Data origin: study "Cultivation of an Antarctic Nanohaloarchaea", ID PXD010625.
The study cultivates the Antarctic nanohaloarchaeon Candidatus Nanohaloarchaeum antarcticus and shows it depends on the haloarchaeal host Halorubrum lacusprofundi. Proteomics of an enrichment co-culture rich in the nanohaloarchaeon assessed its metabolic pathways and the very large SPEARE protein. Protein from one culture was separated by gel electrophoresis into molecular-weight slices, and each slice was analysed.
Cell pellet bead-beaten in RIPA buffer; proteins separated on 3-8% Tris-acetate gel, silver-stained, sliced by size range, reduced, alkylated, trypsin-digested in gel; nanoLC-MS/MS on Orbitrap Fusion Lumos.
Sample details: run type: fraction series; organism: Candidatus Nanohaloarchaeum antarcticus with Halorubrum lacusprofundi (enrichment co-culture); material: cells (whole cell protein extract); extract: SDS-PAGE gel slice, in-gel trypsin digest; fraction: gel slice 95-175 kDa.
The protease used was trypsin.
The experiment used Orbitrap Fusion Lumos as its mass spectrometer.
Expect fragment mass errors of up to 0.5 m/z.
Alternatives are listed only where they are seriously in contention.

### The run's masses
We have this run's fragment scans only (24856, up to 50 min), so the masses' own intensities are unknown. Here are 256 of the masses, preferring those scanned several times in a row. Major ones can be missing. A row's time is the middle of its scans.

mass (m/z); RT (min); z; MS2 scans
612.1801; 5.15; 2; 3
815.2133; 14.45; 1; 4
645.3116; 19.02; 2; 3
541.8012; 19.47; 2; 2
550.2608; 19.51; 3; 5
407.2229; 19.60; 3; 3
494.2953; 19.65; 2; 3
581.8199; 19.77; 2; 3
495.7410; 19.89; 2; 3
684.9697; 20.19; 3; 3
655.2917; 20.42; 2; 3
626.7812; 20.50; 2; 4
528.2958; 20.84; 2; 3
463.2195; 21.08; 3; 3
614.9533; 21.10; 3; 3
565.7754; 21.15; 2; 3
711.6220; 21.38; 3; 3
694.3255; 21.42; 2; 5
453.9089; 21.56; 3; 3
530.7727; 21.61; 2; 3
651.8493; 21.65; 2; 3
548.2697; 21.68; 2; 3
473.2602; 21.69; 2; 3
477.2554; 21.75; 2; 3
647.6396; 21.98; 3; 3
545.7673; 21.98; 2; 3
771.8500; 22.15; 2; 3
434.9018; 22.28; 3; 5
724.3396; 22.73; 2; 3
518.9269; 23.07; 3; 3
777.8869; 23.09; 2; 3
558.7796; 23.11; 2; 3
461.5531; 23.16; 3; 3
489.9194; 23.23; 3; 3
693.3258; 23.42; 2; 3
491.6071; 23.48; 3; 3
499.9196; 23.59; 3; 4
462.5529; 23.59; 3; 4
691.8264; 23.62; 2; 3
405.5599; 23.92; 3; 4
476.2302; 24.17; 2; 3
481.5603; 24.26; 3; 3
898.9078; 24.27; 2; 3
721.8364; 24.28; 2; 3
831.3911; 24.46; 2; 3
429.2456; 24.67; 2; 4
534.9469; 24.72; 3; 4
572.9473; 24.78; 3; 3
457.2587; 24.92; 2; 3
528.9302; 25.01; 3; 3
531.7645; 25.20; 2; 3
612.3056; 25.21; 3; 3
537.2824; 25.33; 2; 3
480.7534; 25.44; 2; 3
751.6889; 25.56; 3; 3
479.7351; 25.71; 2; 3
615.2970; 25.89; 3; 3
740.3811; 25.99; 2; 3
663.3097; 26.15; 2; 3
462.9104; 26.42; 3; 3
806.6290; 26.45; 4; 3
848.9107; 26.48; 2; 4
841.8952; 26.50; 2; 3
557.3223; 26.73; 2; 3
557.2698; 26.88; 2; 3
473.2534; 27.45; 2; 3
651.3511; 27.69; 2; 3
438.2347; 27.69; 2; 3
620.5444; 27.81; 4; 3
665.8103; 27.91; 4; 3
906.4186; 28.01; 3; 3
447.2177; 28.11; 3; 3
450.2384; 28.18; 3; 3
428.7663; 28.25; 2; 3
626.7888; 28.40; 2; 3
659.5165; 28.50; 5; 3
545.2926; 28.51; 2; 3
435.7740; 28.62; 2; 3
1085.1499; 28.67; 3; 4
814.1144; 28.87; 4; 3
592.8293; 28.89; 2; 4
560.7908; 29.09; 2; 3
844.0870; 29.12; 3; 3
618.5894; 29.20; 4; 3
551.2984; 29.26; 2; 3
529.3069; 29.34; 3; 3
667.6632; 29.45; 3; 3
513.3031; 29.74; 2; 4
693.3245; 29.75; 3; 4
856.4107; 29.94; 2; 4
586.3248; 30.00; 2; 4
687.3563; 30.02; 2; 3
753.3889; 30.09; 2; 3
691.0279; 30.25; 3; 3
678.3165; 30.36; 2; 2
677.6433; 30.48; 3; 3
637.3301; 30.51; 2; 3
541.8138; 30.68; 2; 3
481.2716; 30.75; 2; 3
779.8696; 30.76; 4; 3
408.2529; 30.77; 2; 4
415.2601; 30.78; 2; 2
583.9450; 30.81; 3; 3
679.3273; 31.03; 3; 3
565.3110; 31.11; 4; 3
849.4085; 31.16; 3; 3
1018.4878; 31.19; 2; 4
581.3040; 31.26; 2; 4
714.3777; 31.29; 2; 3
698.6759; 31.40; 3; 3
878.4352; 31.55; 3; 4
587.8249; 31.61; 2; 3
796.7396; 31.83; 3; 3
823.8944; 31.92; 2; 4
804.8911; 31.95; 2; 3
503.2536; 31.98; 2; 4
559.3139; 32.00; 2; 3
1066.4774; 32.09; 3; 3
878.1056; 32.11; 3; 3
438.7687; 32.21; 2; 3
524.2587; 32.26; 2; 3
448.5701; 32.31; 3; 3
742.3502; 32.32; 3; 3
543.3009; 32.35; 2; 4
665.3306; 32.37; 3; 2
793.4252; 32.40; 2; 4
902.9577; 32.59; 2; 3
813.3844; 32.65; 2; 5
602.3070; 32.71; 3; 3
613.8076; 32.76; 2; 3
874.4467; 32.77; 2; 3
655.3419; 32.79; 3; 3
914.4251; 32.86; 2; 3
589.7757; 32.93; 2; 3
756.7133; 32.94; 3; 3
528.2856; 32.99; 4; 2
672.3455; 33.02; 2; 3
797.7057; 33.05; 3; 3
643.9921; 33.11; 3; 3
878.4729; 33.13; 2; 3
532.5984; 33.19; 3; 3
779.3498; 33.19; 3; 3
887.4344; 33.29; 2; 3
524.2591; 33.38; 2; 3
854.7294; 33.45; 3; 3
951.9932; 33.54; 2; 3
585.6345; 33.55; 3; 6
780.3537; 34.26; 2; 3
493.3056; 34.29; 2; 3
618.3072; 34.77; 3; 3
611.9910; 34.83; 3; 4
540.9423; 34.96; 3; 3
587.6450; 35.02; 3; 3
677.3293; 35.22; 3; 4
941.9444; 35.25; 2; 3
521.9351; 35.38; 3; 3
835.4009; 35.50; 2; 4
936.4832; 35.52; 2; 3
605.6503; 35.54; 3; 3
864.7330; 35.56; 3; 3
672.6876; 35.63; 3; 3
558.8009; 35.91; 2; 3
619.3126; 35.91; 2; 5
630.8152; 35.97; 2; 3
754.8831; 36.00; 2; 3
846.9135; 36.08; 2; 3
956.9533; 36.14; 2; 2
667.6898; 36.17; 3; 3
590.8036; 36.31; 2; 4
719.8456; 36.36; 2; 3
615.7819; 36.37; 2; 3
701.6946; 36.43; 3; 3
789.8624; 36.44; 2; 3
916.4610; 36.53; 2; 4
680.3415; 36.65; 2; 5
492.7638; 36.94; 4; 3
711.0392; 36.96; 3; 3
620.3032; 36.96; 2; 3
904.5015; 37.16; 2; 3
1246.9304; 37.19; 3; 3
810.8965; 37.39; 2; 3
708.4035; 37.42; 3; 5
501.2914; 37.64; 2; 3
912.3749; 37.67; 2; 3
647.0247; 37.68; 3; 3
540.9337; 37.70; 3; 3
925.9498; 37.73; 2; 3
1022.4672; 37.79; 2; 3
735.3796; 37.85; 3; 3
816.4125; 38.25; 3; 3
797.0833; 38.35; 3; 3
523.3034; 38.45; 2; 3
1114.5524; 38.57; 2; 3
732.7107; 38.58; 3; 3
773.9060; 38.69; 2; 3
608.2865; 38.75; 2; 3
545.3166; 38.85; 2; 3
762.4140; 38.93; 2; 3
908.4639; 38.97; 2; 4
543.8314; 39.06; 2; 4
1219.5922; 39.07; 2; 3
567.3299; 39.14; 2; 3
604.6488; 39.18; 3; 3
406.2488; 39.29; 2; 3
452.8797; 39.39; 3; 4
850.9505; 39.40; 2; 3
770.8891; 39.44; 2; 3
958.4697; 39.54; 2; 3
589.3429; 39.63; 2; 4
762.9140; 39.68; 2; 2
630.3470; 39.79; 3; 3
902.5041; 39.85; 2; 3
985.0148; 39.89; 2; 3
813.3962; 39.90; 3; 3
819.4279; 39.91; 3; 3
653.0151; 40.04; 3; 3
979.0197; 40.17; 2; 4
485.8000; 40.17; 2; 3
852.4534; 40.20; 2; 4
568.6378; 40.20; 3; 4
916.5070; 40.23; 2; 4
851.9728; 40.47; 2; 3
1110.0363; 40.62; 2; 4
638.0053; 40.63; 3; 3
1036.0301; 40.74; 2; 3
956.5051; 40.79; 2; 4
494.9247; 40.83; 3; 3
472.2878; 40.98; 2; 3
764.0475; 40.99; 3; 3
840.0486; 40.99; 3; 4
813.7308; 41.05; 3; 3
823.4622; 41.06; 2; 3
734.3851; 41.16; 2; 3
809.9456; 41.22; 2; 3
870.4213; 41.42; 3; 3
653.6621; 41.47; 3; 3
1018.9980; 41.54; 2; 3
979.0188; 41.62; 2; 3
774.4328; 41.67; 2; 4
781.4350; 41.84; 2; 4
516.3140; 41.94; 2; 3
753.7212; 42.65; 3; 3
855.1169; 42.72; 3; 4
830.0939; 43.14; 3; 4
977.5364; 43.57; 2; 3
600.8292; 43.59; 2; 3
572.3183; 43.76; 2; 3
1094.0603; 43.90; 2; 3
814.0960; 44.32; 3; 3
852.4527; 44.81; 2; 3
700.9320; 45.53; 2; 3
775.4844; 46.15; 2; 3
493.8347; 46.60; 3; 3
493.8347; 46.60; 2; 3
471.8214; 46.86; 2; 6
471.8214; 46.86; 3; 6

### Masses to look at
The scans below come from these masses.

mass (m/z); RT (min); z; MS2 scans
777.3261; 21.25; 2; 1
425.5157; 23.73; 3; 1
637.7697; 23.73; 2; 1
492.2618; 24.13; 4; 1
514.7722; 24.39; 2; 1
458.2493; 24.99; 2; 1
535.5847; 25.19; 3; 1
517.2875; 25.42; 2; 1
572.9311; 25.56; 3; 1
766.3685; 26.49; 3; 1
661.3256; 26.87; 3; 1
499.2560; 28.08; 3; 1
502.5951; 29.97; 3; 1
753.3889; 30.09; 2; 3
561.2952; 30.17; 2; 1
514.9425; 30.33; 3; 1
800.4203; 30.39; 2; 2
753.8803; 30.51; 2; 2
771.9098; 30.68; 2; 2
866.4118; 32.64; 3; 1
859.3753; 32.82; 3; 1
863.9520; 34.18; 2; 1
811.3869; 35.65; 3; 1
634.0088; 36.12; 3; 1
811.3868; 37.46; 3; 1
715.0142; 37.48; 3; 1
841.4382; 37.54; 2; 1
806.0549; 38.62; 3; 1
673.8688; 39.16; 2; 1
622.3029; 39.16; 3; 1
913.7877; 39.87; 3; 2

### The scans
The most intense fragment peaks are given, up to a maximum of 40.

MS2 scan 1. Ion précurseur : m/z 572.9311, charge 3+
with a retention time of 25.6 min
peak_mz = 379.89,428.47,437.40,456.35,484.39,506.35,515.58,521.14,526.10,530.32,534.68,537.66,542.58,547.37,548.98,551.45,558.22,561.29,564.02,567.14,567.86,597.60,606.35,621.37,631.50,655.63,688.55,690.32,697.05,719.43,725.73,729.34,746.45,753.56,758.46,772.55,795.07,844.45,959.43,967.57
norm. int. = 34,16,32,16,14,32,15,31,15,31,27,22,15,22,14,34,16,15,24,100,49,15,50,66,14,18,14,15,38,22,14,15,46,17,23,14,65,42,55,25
Sequences that fit:
1. RLGEIC(+57.02)DDHDVTMR (99%)
Labelled peaks: 567.14 is parent-H2O+++, 621.37 is y5, 959.43 is b8, 606.35 is b10++, 844.45 is b7, 379.89 is y6++, 506.35 is y4, 437.40 is y7++, 521.14 is y13+++, 758.46 is y6, 456.35 is b4, 729.34 is b6, 548.98 is b9++, 631.50 is y10++

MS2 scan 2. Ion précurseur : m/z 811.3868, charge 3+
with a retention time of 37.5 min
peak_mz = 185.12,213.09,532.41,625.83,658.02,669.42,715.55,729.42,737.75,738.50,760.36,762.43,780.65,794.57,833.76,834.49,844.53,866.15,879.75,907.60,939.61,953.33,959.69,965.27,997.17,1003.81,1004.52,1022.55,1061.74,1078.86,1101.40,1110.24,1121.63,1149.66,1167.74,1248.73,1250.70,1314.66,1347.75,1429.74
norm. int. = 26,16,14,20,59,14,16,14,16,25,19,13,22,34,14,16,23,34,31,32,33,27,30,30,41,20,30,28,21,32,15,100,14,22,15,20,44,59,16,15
Sequences that fit:
1. VLGGIDFGLMDPETYRDM(+15.99)SATK (90%)
Labelled peaks: 1110.24 is y20++, 1314.66 is y11, 658.02 is y11++, 997.17 is y17++, 866.15 is y15++, 939.61 is y16++, 185.12 is a2, 844.53 is a9, 780.65 is y13++, 213.09 is b2, 715.55 is y12++, 1429.74 is y12

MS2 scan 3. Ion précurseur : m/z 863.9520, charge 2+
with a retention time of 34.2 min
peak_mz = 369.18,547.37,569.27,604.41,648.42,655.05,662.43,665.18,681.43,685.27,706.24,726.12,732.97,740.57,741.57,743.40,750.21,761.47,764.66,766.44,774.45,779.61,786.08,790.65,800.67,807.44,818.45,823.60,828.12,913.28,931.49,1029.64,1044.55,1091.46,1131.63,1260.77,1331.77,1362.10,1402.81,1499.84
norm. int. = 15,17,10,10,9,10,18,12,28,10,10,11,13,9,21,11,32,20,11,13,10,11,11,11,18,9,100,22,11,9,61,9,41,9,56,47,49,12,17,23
Sequences that fit:
1. LNPAAESLLGVDAETAR (99%)
Labelled peaks: 818.45 is y8, 931.49 is y9, 1131.63 is y11, 1331.77 is y13, 1260.77 is y12, 1044.55 is y10, 750.21 is y15++, 1499.84 is y15, 761.47 is y7, 662.43 is y6, 1402.81 is y14, 547.37 is y5, 743.40 is y7-H2O, 807.44 is y16++

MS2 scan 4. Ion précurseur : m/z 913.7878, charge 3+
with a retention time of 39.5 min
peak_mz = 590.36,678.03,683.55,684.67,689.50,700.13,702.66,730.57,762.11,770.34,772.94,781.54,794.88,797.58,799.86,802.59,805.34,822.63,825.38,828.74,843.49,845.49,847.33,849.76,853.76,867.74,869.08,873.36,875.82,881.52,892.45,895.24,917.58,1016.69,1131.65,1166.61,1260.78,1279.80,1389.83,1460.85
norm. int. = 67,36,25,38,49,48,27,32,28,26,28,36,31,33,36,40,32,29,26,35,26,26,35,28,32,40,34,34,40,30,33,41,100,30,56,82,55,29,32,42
Sequences that fit:
1. ITGVETTYEGDIAEEDVDLVTASALK (90%)
Labelled peaks: 917.58 is y9, 1166.61 is b11, 590.36 is y6, 1131.65 is y11, 1260.78 is y12, 689.50 is y7, 1460.85 is y14, 802.59 is y8, 873.36 is y17++, 805.34 is b15++, 1389.83 is y13, 1016.69 is y10, 1279.80 is b12

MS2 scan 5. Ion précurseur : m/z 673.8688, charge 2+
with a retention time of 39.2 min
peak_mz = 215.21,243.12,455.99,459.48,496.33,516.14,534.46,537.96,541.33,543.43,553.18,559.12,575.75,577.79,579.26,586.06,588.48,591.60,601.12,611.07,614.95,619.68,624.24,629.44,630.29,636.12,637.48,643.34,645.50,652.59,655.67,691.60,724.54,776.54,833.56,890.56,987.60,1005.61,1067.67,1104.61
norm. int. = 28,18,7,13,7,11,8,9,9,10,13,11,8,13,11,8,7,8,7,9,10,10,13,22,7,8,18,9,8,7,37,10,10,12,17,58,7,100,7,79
Sequences that fit:
1. EIVDGGFLELVR (99%)
Labelled peaks: 1005.61 is y9, 1104.61 is y10, 890.56 is y8, 215.21 is a2, 629.44 is y5, 243.12 is b2, 833.56 is y7, 553.18 is y10++ or b6-H2O, 776.54 is y6, 987.60 is y9-H2O, 630.29 is y5 13C, 496.33 is b5-H2O

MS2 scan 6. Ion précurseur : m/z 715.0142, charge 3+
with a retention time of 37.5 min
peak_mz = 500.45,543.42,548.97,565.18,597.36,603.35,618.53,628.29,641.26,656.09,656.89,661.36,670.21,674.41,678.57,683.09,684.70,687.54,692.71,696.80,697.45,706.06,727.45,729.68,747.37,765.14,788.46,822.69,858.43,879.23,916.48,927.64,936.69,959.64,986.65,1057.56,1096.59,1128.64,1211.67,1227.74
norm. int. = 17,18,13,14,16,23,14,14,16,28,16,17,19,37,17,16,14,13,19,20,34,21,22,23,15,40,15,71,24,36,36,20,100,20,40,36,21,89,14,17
Sequences that fit:
1. GDVDLDAFVDHLVAERDEK (99%)
Labelled peaks: 936.69 is y16++, 822.69 is y14++, 765.14 is y13++, 879.23 is y15++, 656.09 is y11++, 729.68 is y12++, 1096.59 is y9, 959.64 is y8, 927.64 is y16-H2O++, 597.36 is y10-H2O++ or b6-H2O, 747.37 is y6, 1211.67 is y10, 548.97 is y9++ or y14+++

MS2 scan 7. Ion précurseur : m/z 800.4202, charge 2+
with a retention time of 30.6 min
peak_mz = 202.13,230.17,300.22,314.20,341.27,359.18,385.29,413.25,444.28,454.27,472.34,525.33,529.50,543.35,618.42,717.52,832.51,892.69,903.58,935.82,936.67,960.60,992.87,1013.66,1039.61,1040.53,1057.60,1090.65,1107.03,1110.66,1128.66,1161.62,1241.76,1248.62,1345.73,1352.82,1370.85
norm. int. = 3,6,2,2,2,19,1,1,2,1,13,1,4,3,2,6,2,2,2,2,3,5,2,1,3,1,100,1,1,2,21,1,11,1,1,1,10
Sequences that fit:
1. (+57.02)-TAELAPGADVTTAGLR (60%)
Labelled peaks: 1057.60 is y11, 1128.66 is y12, 359.18 is b3, 472.34 is b4, 1241.76 is y13, 1370.85 is y14, 230.17 is b2, 717.52 is y7, 960.60 is y10, 529.50 is y11++, 202.13 is a2, 1039.61 is y11-H2O, 543.35 is b5, 832.51 is y8, 618.42 is y6, 1110.66 is y12-H2O, 525.33 is b5-H2O, 454.27 is b4-H2O, 1352.82 is y14-H2O

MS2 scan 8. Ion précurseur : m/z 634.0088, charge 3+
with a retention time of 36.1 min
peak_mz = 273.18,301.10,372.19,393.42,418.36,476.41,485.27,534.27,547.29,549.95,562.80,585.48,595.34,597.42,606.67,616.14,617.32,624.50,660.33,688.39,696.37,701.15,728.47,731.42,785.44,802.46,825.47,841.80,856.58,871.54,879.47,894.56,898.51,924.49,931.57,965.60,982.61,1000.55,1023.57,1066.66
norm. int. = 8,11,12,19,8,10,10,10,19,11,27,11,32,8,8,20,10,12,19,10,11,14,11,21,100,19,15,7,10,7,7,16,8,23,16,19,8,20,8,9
Sequences that fit:
1. VDERVEKLEAALEAATR (99%)
Labelled peaks: 785.44 is y8-NH3, 595.34 is y16-H2O+++ or y16-NH3+++, 562.80 is y15+++, 731.42 is y7, 802.46 is y8, 547.29 is y5, 660.33 is y6, 931.57 is y9, 701.15 is y13++, 549.95 is b9++, 585.48 is b10++, 728.47 is b6, 476.41 is b8-H2O++, 485.27 is b8++, 856.58 is b7, 418.36 is y4

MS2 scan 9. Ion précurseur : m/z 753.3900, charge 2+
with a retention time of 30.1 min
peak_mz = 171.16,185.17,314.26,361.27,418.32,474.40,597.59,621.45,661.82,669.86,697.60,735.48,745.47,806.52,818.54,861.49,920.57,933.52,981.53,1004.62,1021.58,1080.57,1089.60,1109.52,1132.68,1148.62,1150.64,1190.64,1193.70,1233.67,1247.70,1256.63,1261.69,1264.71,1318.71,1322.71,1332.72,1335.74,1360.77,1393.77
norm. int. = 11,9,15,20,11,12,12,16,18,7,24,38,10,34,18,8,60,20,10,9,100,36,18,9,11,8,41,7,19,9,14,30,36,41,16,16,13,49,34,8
Sequences that fit:
1. AVANETNANFISVR (99%)
Labelled peaks: 1021.58 is y9, 920.57 is y8, 1335.74 is y12, 1150.64 is y10, 1264.71 is y11, 735.48 is y6, 806.52 is y7, 361.27 is y3, 1318.71 is y12-NH3, 621.45 is y5, 1247.70 is y11-NH3, 474.40 is y4, 171.16 is b2, 1132.68 is y10-H2O, 1004.62 is y9-NH3

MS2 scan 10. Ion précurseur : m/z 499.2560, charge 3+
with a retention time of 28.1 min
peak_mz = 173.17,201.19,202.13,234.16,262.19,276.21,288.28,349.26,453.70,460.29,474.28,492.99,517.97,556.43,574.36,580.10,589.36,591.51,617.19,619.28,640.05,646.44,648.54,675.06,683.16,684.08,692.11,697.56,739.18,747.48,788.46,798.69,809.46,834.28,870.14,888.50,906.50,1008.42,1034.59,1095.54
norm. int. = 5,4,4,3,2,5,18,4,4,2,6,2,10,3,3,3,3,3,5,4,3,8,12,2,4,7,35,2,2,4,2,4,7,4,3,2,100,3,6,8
Sequences that fit:
1. LSNFKPYGDADLR (99%)
Labelled peaks: 906.50 is y8, 692.11 is y12++, 288.28 is y2, 648.54 is y11++, 517.97 is y9++, 646.44 is y6, 809.46 is y7, 474.28 is y4, 1034.59 is y9, 173.17 is a2, 201.19 is b2, 453.70 is y8++, 591.51 is y10++, 589.36 is y5, 888.50 is y8-H2O

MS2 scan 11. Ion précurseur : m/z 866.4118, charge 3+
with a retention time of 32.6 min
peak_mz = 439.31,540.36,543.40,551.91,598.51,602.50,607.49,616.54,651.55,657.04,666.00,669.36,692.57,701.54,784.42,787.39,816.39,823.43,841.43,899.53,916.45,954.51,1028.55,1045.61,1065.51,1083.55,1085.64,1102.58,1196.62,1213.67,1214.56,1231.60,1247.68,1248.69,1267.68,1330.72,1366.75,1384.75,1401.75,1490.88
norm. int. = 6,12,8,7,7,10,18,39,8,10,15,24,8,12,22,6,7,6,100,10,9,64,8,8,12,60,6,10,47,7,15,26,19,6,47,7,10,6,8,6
Sequences that fit:
1. QSSLKGDAEEGEVALELGDETYTR (99%)
Labelled peaks: 841.43 is y7, 954.51 is y8, 1083.55 is y9, 1196.62 is y10, 1267.68 is y11, 616.54 is b12++, 1231.60 is b12, 669.36 is y5, 784.42 is y6, 607.49 is b12-H2O++, 1214.56 is b12-NH3, 666.00 is b13++, 540.36 is y4, 701.54 is b14++, 1065.51 is y9-H2O, 1102.58 is b11, 1366.75 is y12, 657.04 is b13-H2O++, 916.45 is b9, 1028.55 is b10-NH3, 1045.61 is b10, 692.57 is b14-H2O++, 1401.75 is b14, 1213.67 is b12-H2O, 551.91 is b11++, 1330.72 is b13, 787.39 is b8, 1085.64 is b11-NH3, 1384.75 is b14-NH3, 439.31 is y3, 823.43 is y7-H2O

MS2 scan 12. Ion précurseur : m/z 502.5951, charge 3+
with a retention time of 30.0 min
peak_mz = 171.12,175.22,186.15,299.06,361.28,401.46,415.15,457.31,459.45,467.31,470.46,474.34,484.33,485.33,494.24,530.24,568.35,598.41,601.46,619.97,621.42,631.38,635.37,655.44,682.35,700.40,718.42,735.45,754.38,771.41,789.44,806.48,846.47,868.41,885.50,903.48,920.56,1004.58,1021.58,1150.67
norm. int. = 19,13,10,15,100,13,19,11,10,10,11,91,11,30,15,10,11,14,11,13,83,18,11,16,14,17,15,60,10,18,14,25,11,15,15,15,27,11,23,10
The same neutral mass as scan 9, at another charge and at about the same time. The peaks in common include scan 9's y3, y4, y5, y6, y7, y8, y9 and y10.
Sequences that fit:
1. AVANETNANFISVR (99%)
Labelled peaks: 361.28 is y3, 474.34 is y4, 621.42 is y5, 735.45 is y6, 485.33 is b5, 920.56 is y8, 806.48 is y7, 1021.58 is y9, 171.12 is b2, 771.41 is b8, 700.40 is b7, 903.48 is y8-NH3, 868.41 is b9-NH3, 885.50 is b9, 789.44 is y7-NH3, 682.35 is b7-H2O, 175.22 is y1, 1004.58 is y9-NH3, 457.31 is y4-NH3 or a5, 568.35 is b6-H2O, 467.31 is b5-H2O, 1150.67 is y10, 754.38 is b8-NH3

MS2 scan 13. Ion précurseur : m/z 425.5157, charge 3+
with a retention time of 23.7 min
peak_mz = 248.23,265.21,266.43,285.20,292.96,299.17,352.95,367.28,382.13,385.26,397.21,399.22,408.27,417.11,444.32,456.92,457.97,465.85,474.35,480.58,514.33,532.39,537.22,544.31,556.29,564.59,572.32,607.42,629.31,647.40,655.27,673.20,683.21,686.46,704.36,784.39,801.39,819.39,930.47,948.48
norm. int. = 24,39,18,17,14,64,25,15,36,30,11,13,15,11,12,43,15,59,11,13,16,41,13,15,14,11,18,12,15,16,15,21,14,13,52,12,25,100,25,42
Sequences that fit:
1. YYEDGDFHTK (99%)
Labelled peaks: 819.39 is y7, 299.17 is a2, 465.85 is y8-H2O++, 704.36 is y6, 948.48 is y8, 532.39 is y4, 385.26 is y3, 930.47 is y8-H2O, 801.39 is y7-H2O, 352.95 is y6++, 248.23 is y2, 647.40 is y5, 514.33 is b8++ or y4-H2O, 367.28 is y3-H2O

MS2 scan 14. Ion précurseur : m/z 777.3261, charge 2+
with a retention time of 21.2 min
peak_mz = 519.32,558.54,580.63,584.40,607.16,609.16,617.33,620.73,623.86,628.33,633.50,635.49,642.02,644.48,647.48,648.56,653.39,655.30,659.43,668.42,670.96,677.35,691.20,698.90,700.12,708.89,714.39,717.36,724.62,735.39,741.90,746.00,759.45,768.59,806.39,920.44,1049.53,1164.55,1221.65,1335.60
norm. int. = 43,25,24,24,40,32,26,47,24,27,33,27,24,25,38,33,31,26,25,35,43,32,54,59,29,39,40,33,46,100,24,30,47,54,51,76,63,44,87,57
Sequences that fit:
1. FANGDENASEGTGER (99%)
Labelled peaks: 735.39 is y7, 1221.65 is y12, 920.44 is y9, 1049.53 is y10, 1335.60 is y13, 768.59 is parent-H2O++, 806.39 is y8, 1164.55 is y11, 519.32 is y5, 668.42 is y13++, 617.33 is b6-NH3, 659.43 is y13-H2O++

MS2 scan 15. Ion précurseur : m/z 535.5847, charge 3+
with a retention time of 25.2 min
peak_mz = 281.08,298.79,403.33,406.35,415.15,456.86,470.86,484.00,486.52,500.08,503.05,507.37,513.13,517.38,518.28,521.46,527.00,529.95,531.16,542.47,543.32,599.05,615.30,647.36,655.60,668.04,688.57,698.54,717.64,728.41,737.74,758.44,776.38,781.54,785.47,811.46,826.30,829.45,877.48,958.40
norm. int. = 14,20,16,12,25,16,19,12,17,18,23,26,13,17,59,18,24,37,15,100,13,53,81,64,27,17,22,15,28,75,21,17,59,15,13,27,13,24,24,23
Sequences that fit:
1. IRDDDLTEEDVER (99%)
Labelled peaks: 615.30 is b5, 728.41 is b6, 647.36 is y5, 776.38 is y6, 518.28 is y4, 529.95 is parent-H2O+++, 811.46 is b7-H2O, 415.15 is b7++, 829.45 is b7, 877.48 is y7, 958.40 is b8, 470.86 is b8-H2O++, 403.33 is y3, 406.35 is b7-H2O++

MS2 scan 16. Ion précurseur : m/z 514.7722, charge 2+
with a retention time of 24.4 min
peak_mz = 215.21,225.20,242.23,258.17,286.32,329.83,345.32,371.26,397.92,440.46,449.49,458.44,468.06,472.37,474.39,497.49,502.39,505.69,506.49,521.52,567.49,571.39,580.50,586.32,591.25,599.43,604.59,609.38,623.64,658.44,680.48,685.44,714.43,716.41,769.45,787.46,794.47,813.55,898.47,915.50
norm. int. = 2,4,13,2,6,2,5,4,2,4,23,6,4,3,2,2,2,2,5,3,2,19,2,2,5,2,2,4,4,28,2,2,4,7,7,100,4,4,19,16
Sequences that fit:
1. IQESPEGLR (99%)
Labelled peaks: 787.46 is y7, 658.44 is y6, 449.49 is y8-H2O++, 898.47 is y8-NH3, 571.39 is y5, 915.50 is y8, 242.23 is b2, 769.45 is y7-H2O, 286.32 is y5++, 345.32 is y3, 225.20 is b2-NH3, 371.26 is b3, 329.83 is y6++

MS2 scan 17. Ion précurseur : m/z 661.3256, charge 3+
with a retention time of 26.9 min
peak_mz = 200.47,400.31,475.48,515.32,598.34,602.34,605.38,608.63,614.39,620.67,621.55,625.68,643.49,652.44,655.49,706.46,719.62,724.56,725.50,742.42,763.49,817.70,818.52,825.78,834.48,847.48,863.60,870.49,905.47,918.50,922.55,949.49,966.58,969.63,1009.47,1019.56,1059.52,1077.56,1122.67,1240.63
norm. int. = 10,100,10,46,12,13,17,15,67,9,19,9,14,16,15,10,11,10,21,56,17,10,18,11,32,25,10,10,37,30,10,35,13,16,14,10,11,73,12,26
Sequences that fit:
1. KYLAETGADQYQVDPAGR (99%)
Labelled peaks: 400.31 is y4, 1077.56 is b10, 614.39 is y6, 742.42 is y7, 515.32 is y5, 905.47 is y8, 949.49 is b9, 834.48 is b8, 918.50 is y17-H2O++, 1240.63 is b11, 725.50 is b13-H2O++ or y7-NH3, 763.49 is b7, 605.38 is b5, 655.49 is parent-H2O+++, 1059.52 is b10-H2O, 706.46 is b6, 475.48 is b9++, 620.67 is b11++

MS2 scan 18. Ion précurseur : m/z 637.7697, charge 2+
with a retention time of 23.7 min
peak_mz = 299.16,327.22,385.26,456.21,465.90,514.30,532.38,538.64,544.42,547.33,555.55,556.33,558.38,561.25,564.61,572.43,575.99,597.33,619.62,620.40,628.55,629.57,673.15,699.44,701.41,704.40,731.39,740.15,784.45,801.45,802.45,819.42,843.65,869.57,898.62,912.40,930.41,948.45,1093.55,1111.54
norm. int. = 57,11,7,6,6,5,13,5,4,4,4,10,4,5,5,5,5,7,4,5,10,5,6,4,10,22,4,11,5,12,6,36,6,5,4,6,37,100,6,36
The same neutral mass as scan 13, in a different charge state and at about the same time. Recurring here: that scan's y3, y4, y6, y7 and y8.
Sequences that fit:
1. YYEDGDFHTK (99%)
Labelled peaks: 948.45 is y8, 299.16 is a2, 930.41 is y8-H2O, 1111.54 is y9, 819.42 is y7, 704.40 is y6, 532.38 is y4, 801.45 is y7-H2O, 327.22 is b2, 628.55 is parent-H2O++, 556.33 is y9++, 385.26 is y3, 1093.55 is y9-H2O, 456.21 is b3, 547.33 is y9-H2O++

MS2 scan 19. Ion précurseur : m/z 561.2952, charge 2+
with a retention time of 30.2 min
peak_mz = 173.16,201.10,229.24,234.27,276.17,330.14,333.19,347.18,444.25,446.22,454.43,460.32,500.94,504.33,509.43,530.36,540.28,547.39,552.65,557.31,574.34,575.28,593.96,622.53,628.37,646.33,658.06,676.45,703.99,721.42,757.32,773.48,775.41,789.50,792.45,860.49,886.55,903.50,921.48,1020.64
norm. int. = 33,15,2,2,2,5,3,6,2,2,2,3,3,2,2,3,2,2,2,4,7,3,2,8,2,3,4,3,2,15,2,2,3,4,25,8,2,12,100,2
Sequences that fit:
1. TVEAFNLAEK (99%)
Labelled peaks: 921.48 is y8, 173.16 is a2, 792.45 is y7, 721.42 is y6, 201.10 is b2, 903.50 is y8-H2O, 574.34 is y5, 347.18 is y3, 557.31 is y5-NH3, 460.32 is y4, 530.36 is b5-H2O, 575.28 is y5 13C, 276.17 is y2

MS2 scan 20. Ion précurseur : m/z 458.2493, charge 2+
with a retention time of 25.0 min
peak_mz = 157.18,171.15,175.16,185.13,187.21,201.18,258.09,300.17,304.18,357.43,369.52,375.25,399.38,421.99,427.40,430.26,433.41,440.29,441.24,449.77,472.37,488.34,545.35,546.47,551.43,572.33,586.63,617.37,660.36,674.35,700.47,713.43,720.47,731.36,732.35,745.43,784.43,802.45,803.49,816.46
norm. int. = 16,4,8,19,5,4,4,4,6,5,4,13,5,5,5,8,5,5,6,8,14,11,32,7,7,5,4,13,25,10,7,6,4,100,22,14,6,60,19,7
Sequences that fit:
1. LAADGLAER (99%)
Labelled peaks: 731.36 is y7, 802.45 is y8, 545.35 is y5, 660.36 is y6, 732.35 is y7 13C, 185.13 is b2, 803.49 is y8 13C, 157.18 is a2 or y1-H2O, 375.25 is y3, 488.34 is y4, 175.16 is y1, 546.47 is y5 13C, 784.43 is y8-H2O, 304.18 is y2

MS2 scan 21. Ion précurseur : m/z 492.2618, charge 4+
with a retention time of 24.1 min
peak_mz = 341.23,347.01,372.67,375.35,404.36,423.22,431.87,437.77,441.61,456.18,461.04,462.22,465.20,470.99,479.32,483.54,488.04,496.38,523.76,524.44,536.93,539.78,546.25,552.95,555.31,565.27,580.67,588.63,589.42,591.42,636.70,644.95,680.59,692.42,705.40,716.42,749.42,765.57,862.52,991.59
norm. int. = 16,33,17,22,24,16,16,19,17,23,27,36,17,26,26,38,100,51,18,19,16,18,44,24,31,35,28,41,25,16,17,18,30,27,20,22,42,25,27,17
Sequences that fit:
1. SDKPHQNLAIIGHVDHGK (99%)
Labelled peaks: 496.38 is b9++, 546.25 is y15+++, 749.42 is y7, 588.63 is b16+++ or y16+++, 565.27 is b5, 347.01 is b6++ or y6++, 555.31 is y5, 580.67 is y11++, 461.04 is b8++, 692.42 is y6, 862.52 is y8, 479.32 is y9-H2O++, 404.36 is b7++, 552.95 is b10++, 456.18 is y4, 375.35 is y7++, 523.76 is y10++, 991.59 is b9, 431.87 is y8++, 341.23 is y3

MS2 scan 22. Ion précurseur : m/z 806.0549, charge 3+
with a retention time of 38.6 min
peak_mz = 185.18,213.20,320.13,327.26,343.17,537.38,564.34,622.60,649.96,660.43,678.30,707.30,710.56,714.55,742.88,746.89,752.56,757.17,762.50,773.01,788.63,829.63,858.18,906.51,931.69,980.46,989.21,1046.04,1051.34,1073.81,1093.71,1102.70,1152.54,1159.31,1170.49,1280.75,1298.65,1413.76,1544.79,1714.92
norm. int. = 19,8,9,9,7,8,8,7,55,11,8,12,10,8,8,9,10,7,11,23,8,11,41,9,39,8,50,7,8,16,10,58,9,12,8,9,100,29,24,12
Compared with scan 2, the neutral mass is about 16.00 Da lighter. Recurring here: that scan's b2. Shifted by that mass, divided by the ion's charge: that scan's y11 to 1298.65, y11++ to 649.96, y12 to 1413.76, y12++ to 707.30, y13++ to 773.01.
Sequences that fit:
1. VLGGIDFGLMDPETYRDMSATK (99%)
Labelled peaks: 1298.65 is y11, 1102.70 is y20++, 649.96 is y11++, 989.21 is y17++, 858.18 is y15++, 931.69 is y16++, 1413.76 is y12, 1544.79 is y13, 773.01 is y13++, 185.18 is a2, 707.30 is y12++, 1714.92 is y15, 1159.31 is y21++, 829.63 is y14++, 1093.71 is y20-H2O++, 327.26 is b4, 1280.75 is y11-H2O, 213.20 is b2, 714.55 is b14-H2O++

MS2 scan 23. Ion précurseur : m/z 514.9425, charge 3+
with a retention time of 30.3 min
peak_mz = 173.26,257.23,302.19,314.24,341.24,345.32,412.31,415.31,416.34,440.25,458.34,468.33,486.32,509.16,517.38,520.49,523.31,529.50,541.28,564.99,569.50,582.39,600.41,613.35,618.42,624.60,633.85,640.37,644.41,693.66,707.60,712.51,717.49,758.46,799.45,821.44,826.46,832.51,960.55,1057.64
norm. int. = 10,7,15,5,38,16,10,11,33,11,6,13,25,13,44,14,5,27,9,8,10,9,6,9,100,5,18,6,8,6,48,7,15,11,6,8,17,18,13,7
Sequences that fit:
1. TAELAPGADVTTAGLR (99%)
Labelled peaks: 618.42 is y6, 517.38 is y5, 416.34 is y4, 529.50 is y11++, 486.32 is b5, 832.51 is y8, 826.46 is b9, 345.32 is y3, 717.49 is y7, 302.19 is b3, 520.49 is y11-H2O++, 509.16 is parent-H2O+++, 468.33 is b5-H2O, 960.55 is y10, 415.31 is b4, 173.26 is y3++ or b2, 564.99 is y12++, 1057.64 is y11, 712.51 is y15-H2O++, 458.34 is a5, 640.37 is b7, 600.41 is y6-H2O

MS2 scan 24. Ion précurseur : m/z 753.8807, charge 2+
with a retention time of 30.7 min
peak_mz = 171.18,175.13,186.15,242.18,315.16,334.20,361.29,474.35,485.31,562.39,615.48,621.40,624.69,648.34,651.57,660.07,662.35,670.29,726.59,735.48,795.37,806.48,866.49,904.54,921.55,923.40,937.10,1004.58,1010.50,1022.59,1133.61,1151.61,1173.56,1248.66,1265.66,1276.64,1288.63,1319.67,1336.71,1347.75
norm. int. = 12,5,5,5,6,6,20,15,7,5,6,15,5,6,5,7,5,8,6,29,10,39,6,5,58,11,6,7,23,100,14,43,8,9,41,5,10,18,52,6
Compared with scan 9, the neutral mass is about 0.98 Da heavier. Shared peaks include that scan's b2, y3, y4, y5, y6 and y7.
Sequences that fit:
1. AVANETN(+0.98)ANFISVR (99%)
Labelled peaks: 1022.59 is y9, 921.55 is y8, 1336.71 is y12, 1151.61 is y10, 1265.66 is y11, 806.48 is y7, 735.48 is y6, 361.29 is y3, 1319.67 is y12-NH3, 474.35 is y4, 621.40 is y5, 1133.61 is y10-H2O, 171.18 is b2, 1248.66 is y11-NH3, 1004.58 is y9-H2O, 660.07 is y12-H2O++, 485.31 is b5, 242.18 is b3, 904.54 is y8-NH3, 175.13 is y1

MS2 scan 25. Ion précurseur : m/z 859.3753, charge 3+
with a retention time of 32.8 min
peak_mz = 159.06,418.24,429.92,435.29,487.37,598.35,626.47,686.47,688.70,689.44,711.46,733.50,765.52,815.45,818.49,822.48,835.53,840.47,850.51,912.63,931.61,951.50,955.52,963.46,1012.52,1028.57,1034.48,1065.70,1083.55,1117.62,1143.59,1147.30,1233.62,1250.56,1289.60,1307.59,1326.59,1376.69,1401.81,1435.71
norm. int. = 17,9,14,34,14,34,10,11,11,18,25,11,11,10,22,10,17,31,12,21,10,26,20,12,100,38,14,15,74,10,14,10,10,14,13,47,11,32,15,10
Sequences that fit:
1. ANYNYAHEATDGWAGDELYPYR (99%)
Labelled peaks: 1012.52 is y8, 1083.55 is y9, 1307.59 is b12, 435.29 is y3, 598.35 is y4, 840.47 is y6, 711.46 is y5, 955.52 is y7, 159.06 is imm. W, 1250.56 is b11, 1034.48 is b9, 1289.60 is b12-H2O, 963.46 is b8, 1326.59 is y11, 822.48 is y6-H2O, 931.61 is y16-H2O++

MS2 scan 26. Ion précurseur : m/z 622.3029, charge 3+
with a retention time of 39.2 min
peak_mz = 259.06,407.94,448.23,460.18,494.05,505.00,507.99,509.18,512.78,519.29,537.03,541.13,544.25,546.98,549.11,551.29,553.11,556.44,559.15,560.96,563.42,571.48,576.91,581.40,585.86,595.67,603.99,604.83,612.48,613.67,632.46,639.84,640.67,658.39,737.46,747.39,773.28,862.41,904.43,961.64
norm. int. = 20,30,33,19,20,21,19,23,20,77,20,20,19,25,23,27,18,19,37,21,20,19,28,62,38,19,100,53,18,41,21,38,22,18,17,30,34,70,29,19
Sequences that fit:
1. TTQEVVDMVDDIASVSR (99%)
Labelled peaks: 603.99 is y11++, 519.29 is y5, 862.41 is y8, 773.28 is b7, 448.23 is y4, 747.39 is y7, 904.43 is b8, 546.98 is y10++, 632.46 is y6, 460.18 is b4, 658.39 is b6

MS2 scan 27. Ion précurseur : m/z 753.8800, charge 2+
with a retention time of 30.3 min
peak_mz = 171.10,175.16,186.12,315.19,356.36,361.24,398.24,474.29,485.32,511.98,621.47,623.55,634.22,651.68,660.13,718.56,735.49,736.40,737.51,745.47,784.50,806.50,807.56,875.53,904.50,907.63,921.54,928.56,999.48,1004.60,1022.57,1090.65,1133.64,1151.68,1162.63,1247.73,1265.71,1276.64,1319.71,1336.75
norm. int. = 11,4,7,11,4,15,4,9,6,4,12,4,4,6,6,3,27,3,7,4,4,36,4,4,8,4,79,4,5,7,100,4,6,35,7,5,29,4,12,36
Same precursor as scan 24 and at about the same time. Shared peaks include that scan's y5, y6, y7, y8, y9, y10, y11 and y12.
Sequences that fit:
1. AVANETN(+0.98)ANFISVR (90%)
2. AVANETNAN(+0.98)FISVR (5%)
The fragments leave the site open.
Labelled peaks for the first candidate: 1022.57 is y9, 921.54 is y8, 806.50 is y7, 1336.75 is y12, 1151.68 is y10, 1265.71 is y11, 735.49 is y6, 361.24 is y3, 1319.71 is y12-NH3, 621.47 is y5, 171.10 is b2, 474.29 is y4, 904.50 is y8-NH3, 1004.60 is y9-H2O, 1133.64 is y10-H2O, 485.32 is b5, 1247.73 is y11-H2O, 175.16 is y1, 807.56 is y7 13C, 511.98 is y9++, 356.36 is b4, 736.40 is y6 13C

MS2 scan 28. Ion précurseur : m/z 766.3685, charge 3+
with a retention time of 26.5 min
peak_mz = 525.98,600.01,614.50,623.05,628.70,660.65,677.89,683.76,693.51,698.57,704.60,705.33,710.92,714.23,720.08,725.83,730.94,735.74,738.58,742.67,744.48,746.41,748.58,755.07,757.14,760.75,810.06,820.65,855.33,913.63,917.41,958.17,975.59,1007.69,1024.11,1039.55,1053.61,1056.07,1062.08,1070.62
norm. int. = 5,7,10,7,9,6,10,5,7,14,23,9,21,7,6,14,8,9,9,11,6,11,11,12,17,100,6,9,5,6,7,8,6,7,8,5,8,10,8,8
Sequences that fit:
1. AIPGTTDAAHM(+15.99)STGLEHDELGR with an M+2 precursor (35%)
Labelled peaks: 704.60 is y20+++, 1056.07 is y20++, 820.65 is y15++, 917.41 is b10-H2O, 855.33 is y7

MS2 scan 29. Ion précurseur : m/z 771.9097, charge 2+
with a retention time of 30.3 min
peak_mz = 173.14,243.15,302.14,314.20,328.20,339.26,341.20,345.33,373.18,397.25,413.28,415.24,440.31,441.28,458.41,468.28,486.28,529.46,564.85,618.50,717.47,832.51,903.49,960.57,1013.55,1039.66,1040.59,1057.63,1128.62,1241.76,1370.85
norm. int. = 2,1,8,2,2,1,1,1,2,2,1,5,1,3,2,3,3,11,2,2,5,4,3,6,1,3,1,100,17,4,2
The same neutral mass as scan 23, at another charge and at about the same time. Shared peaks include scan 23's y3, y6, y7, y8, y10, y11, y11++ and y12++.
Sequences that fit:
1. TAELAPGADVTTAGLR (99%)
Labelled peaks: 1057.63 is y11, 1128.62 is y12, 529.46 is y11++, 302.14 is b3, 960.57 is y10, 717.47 is y7, 415.24 is b4, 1241.76 is y13, 832.51 is y8, 468.28 is b5-H2O, 903.49 is y9, 486.28 is b5, 1039.66 is y11-H2O, 173.14 is b2, 618.50 is y6, 564.85 is y12++, 397.25 is b4-H2O, 328.20 is y3-NH3, 345.33 is y3

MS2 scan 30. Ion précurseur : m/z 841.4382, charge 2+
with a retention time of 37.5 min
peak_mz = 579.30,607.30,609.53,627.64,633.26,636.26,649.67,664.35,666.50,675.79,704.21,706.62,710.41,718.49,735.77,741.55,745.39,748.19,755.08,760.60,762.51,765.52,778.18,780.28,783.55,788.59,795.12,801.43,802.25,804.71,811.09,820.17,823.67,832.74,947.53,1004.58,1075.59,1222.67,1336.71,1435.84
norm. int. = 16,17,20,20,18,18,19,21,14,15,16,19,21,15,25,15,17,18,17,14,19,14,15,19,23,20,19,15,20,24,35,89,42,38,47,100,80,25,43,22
Sequences that fit:
1. FVVNFAGPGETFIQR (99%)
Labelled peaks: 1004.58 is y9, 1075.59 is y10, 947.53 is y8, 1336.71 is y12, 832.74 is parent-H2O++, 1222.67 is y11, 1435.84 is y13, 664.35 is y5, 607.30 is b5, 579.30 is a5, 718.49 is y13++ or b7-NH3

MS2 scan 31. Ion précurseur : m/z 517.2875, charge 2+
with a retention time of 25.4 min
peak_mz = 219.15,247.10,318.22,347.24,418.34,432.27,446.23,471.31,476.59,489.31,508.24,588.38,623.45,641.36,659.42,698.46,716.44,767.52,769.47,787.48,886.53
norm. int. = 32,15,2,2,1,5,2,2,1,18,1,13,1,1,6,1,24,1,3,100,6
Sequences that fit:
1. FVAGAVGPTSK (99%)
Labelled peaks: 787.48 is y9, 219.15 is a2, 716.44 is y8, 489.31 is y5, 247.10 is b2, 588.38 is y6, 886.53 is y10, 659.42 is y7, 432.27 is y4, 769.47 is y9-H2O, 446.23 is b5, 471.31 is y5-H2O, 641.36 is y7-H2O, 698.46 is y8-H2O

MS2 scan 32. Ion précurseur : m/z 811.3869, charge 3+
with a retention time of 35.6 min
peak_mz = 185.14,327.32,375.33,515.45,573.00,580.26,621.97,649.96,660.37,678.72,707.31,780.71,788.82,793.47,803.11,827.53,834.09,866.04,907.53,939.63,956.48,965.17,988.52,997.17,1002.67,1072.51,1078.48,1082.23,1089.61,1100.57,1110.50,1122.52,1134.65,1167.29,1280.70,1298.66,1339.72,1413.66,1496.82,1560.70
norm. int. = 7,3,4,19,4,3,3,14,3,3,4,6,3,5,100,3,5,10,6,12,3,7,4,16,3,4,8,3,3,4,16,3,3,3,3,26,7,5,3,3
The same precursor as scan 2, but 2 min earlier. A modification may sit on another residue here, which would move the fragments between the two sites. Recurring here: that scan's y15++, y17++ and y20++.
Sequences that fit:
1. VLGGIDFGLM(+15.99)DPETYRDMSATK (99%)
Labelled peaks: 1298.66 is y11, 1110.50 is y20++, 997.17 is y17++, 649.96 is y11++, 939.63 is y16++ or b17-H2O++, 866.04 is y15++, 185.14 is a2, 1413.66 is y12, 1072.51 is y9, 707.31 is y12++, 1082.23 is y19++, 327.32 is b4, 1280.70 is y11-H2O, 1134.65 is b11, 1560.70 is y13, 1167.29 is y21++

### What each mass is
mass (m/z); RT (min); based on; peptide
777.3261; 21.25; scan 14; FANGDENASEGTGER
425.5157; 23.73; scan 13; YYEDGDFHTK
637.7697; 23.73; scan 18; YYEDGDFHTK
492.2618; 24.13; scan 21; SDKPHQNLAIIGHVDHGK
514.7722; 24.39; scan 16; IQESPEGLR
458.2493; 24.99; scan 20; LAADGLAER
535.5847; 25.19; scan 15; IRDDDLTEEDVER
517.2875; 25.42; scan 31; FVAGAVGPTSK
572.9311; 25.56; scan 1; RLGEIC(+57.02)DDHDVTMR
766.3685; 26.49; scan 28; AIPGTTDAAHM(+15.99)STGLEHDELGR with an M+2 precursor (only a guess)
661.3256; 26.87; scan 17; KYLAETGADQYQVDPAGR
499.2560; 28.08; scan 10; LSNFKPYGDADLR
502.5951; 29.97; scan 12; AVANETNANFISVR
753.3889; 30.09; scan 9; AVANETNANFISVR
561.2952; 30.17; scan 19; TVEAFNLAEK
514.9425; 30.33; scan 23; TAELAPGADVTTAGLR
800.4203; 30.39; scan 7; (+57.02)-TAELAPGADVTTAGLR (uncertain)
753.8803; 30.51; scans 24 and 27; AVANETN(+0.98)ANFISVR
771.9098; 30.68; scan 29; TAELAPGADVTTAGLR
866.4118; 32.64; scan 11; QSSLKGDAEEGEVALELGDETYTR
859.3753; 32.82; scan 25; ANYNYAHEATDGWAGDELYPYR
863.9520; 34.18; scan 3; LNPAAESLLGVDAETAR
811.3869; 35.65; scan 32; VLGGIDFGLM(+15.99)DPETYRDMSATK
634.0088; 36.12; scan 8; VDERVEKLEAALEAATR
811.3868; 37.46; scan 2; VLGGIDFGLMDPETYRDM(+15.99)SATK
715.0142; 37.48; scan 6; GDVDLDAFVDHLVAERDEK
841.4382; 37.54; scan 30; FVVNFAGPGETFIQR
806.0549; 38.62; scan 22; VLGGIDFGLMDPETYRDMSATK
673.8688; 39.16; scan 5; EIVDGGFLELVR
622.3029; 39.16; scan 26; TTQEVVDMVDDIASVSR
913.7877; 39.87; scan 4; ITGVETTYEGDIAEEDVDLVTASALK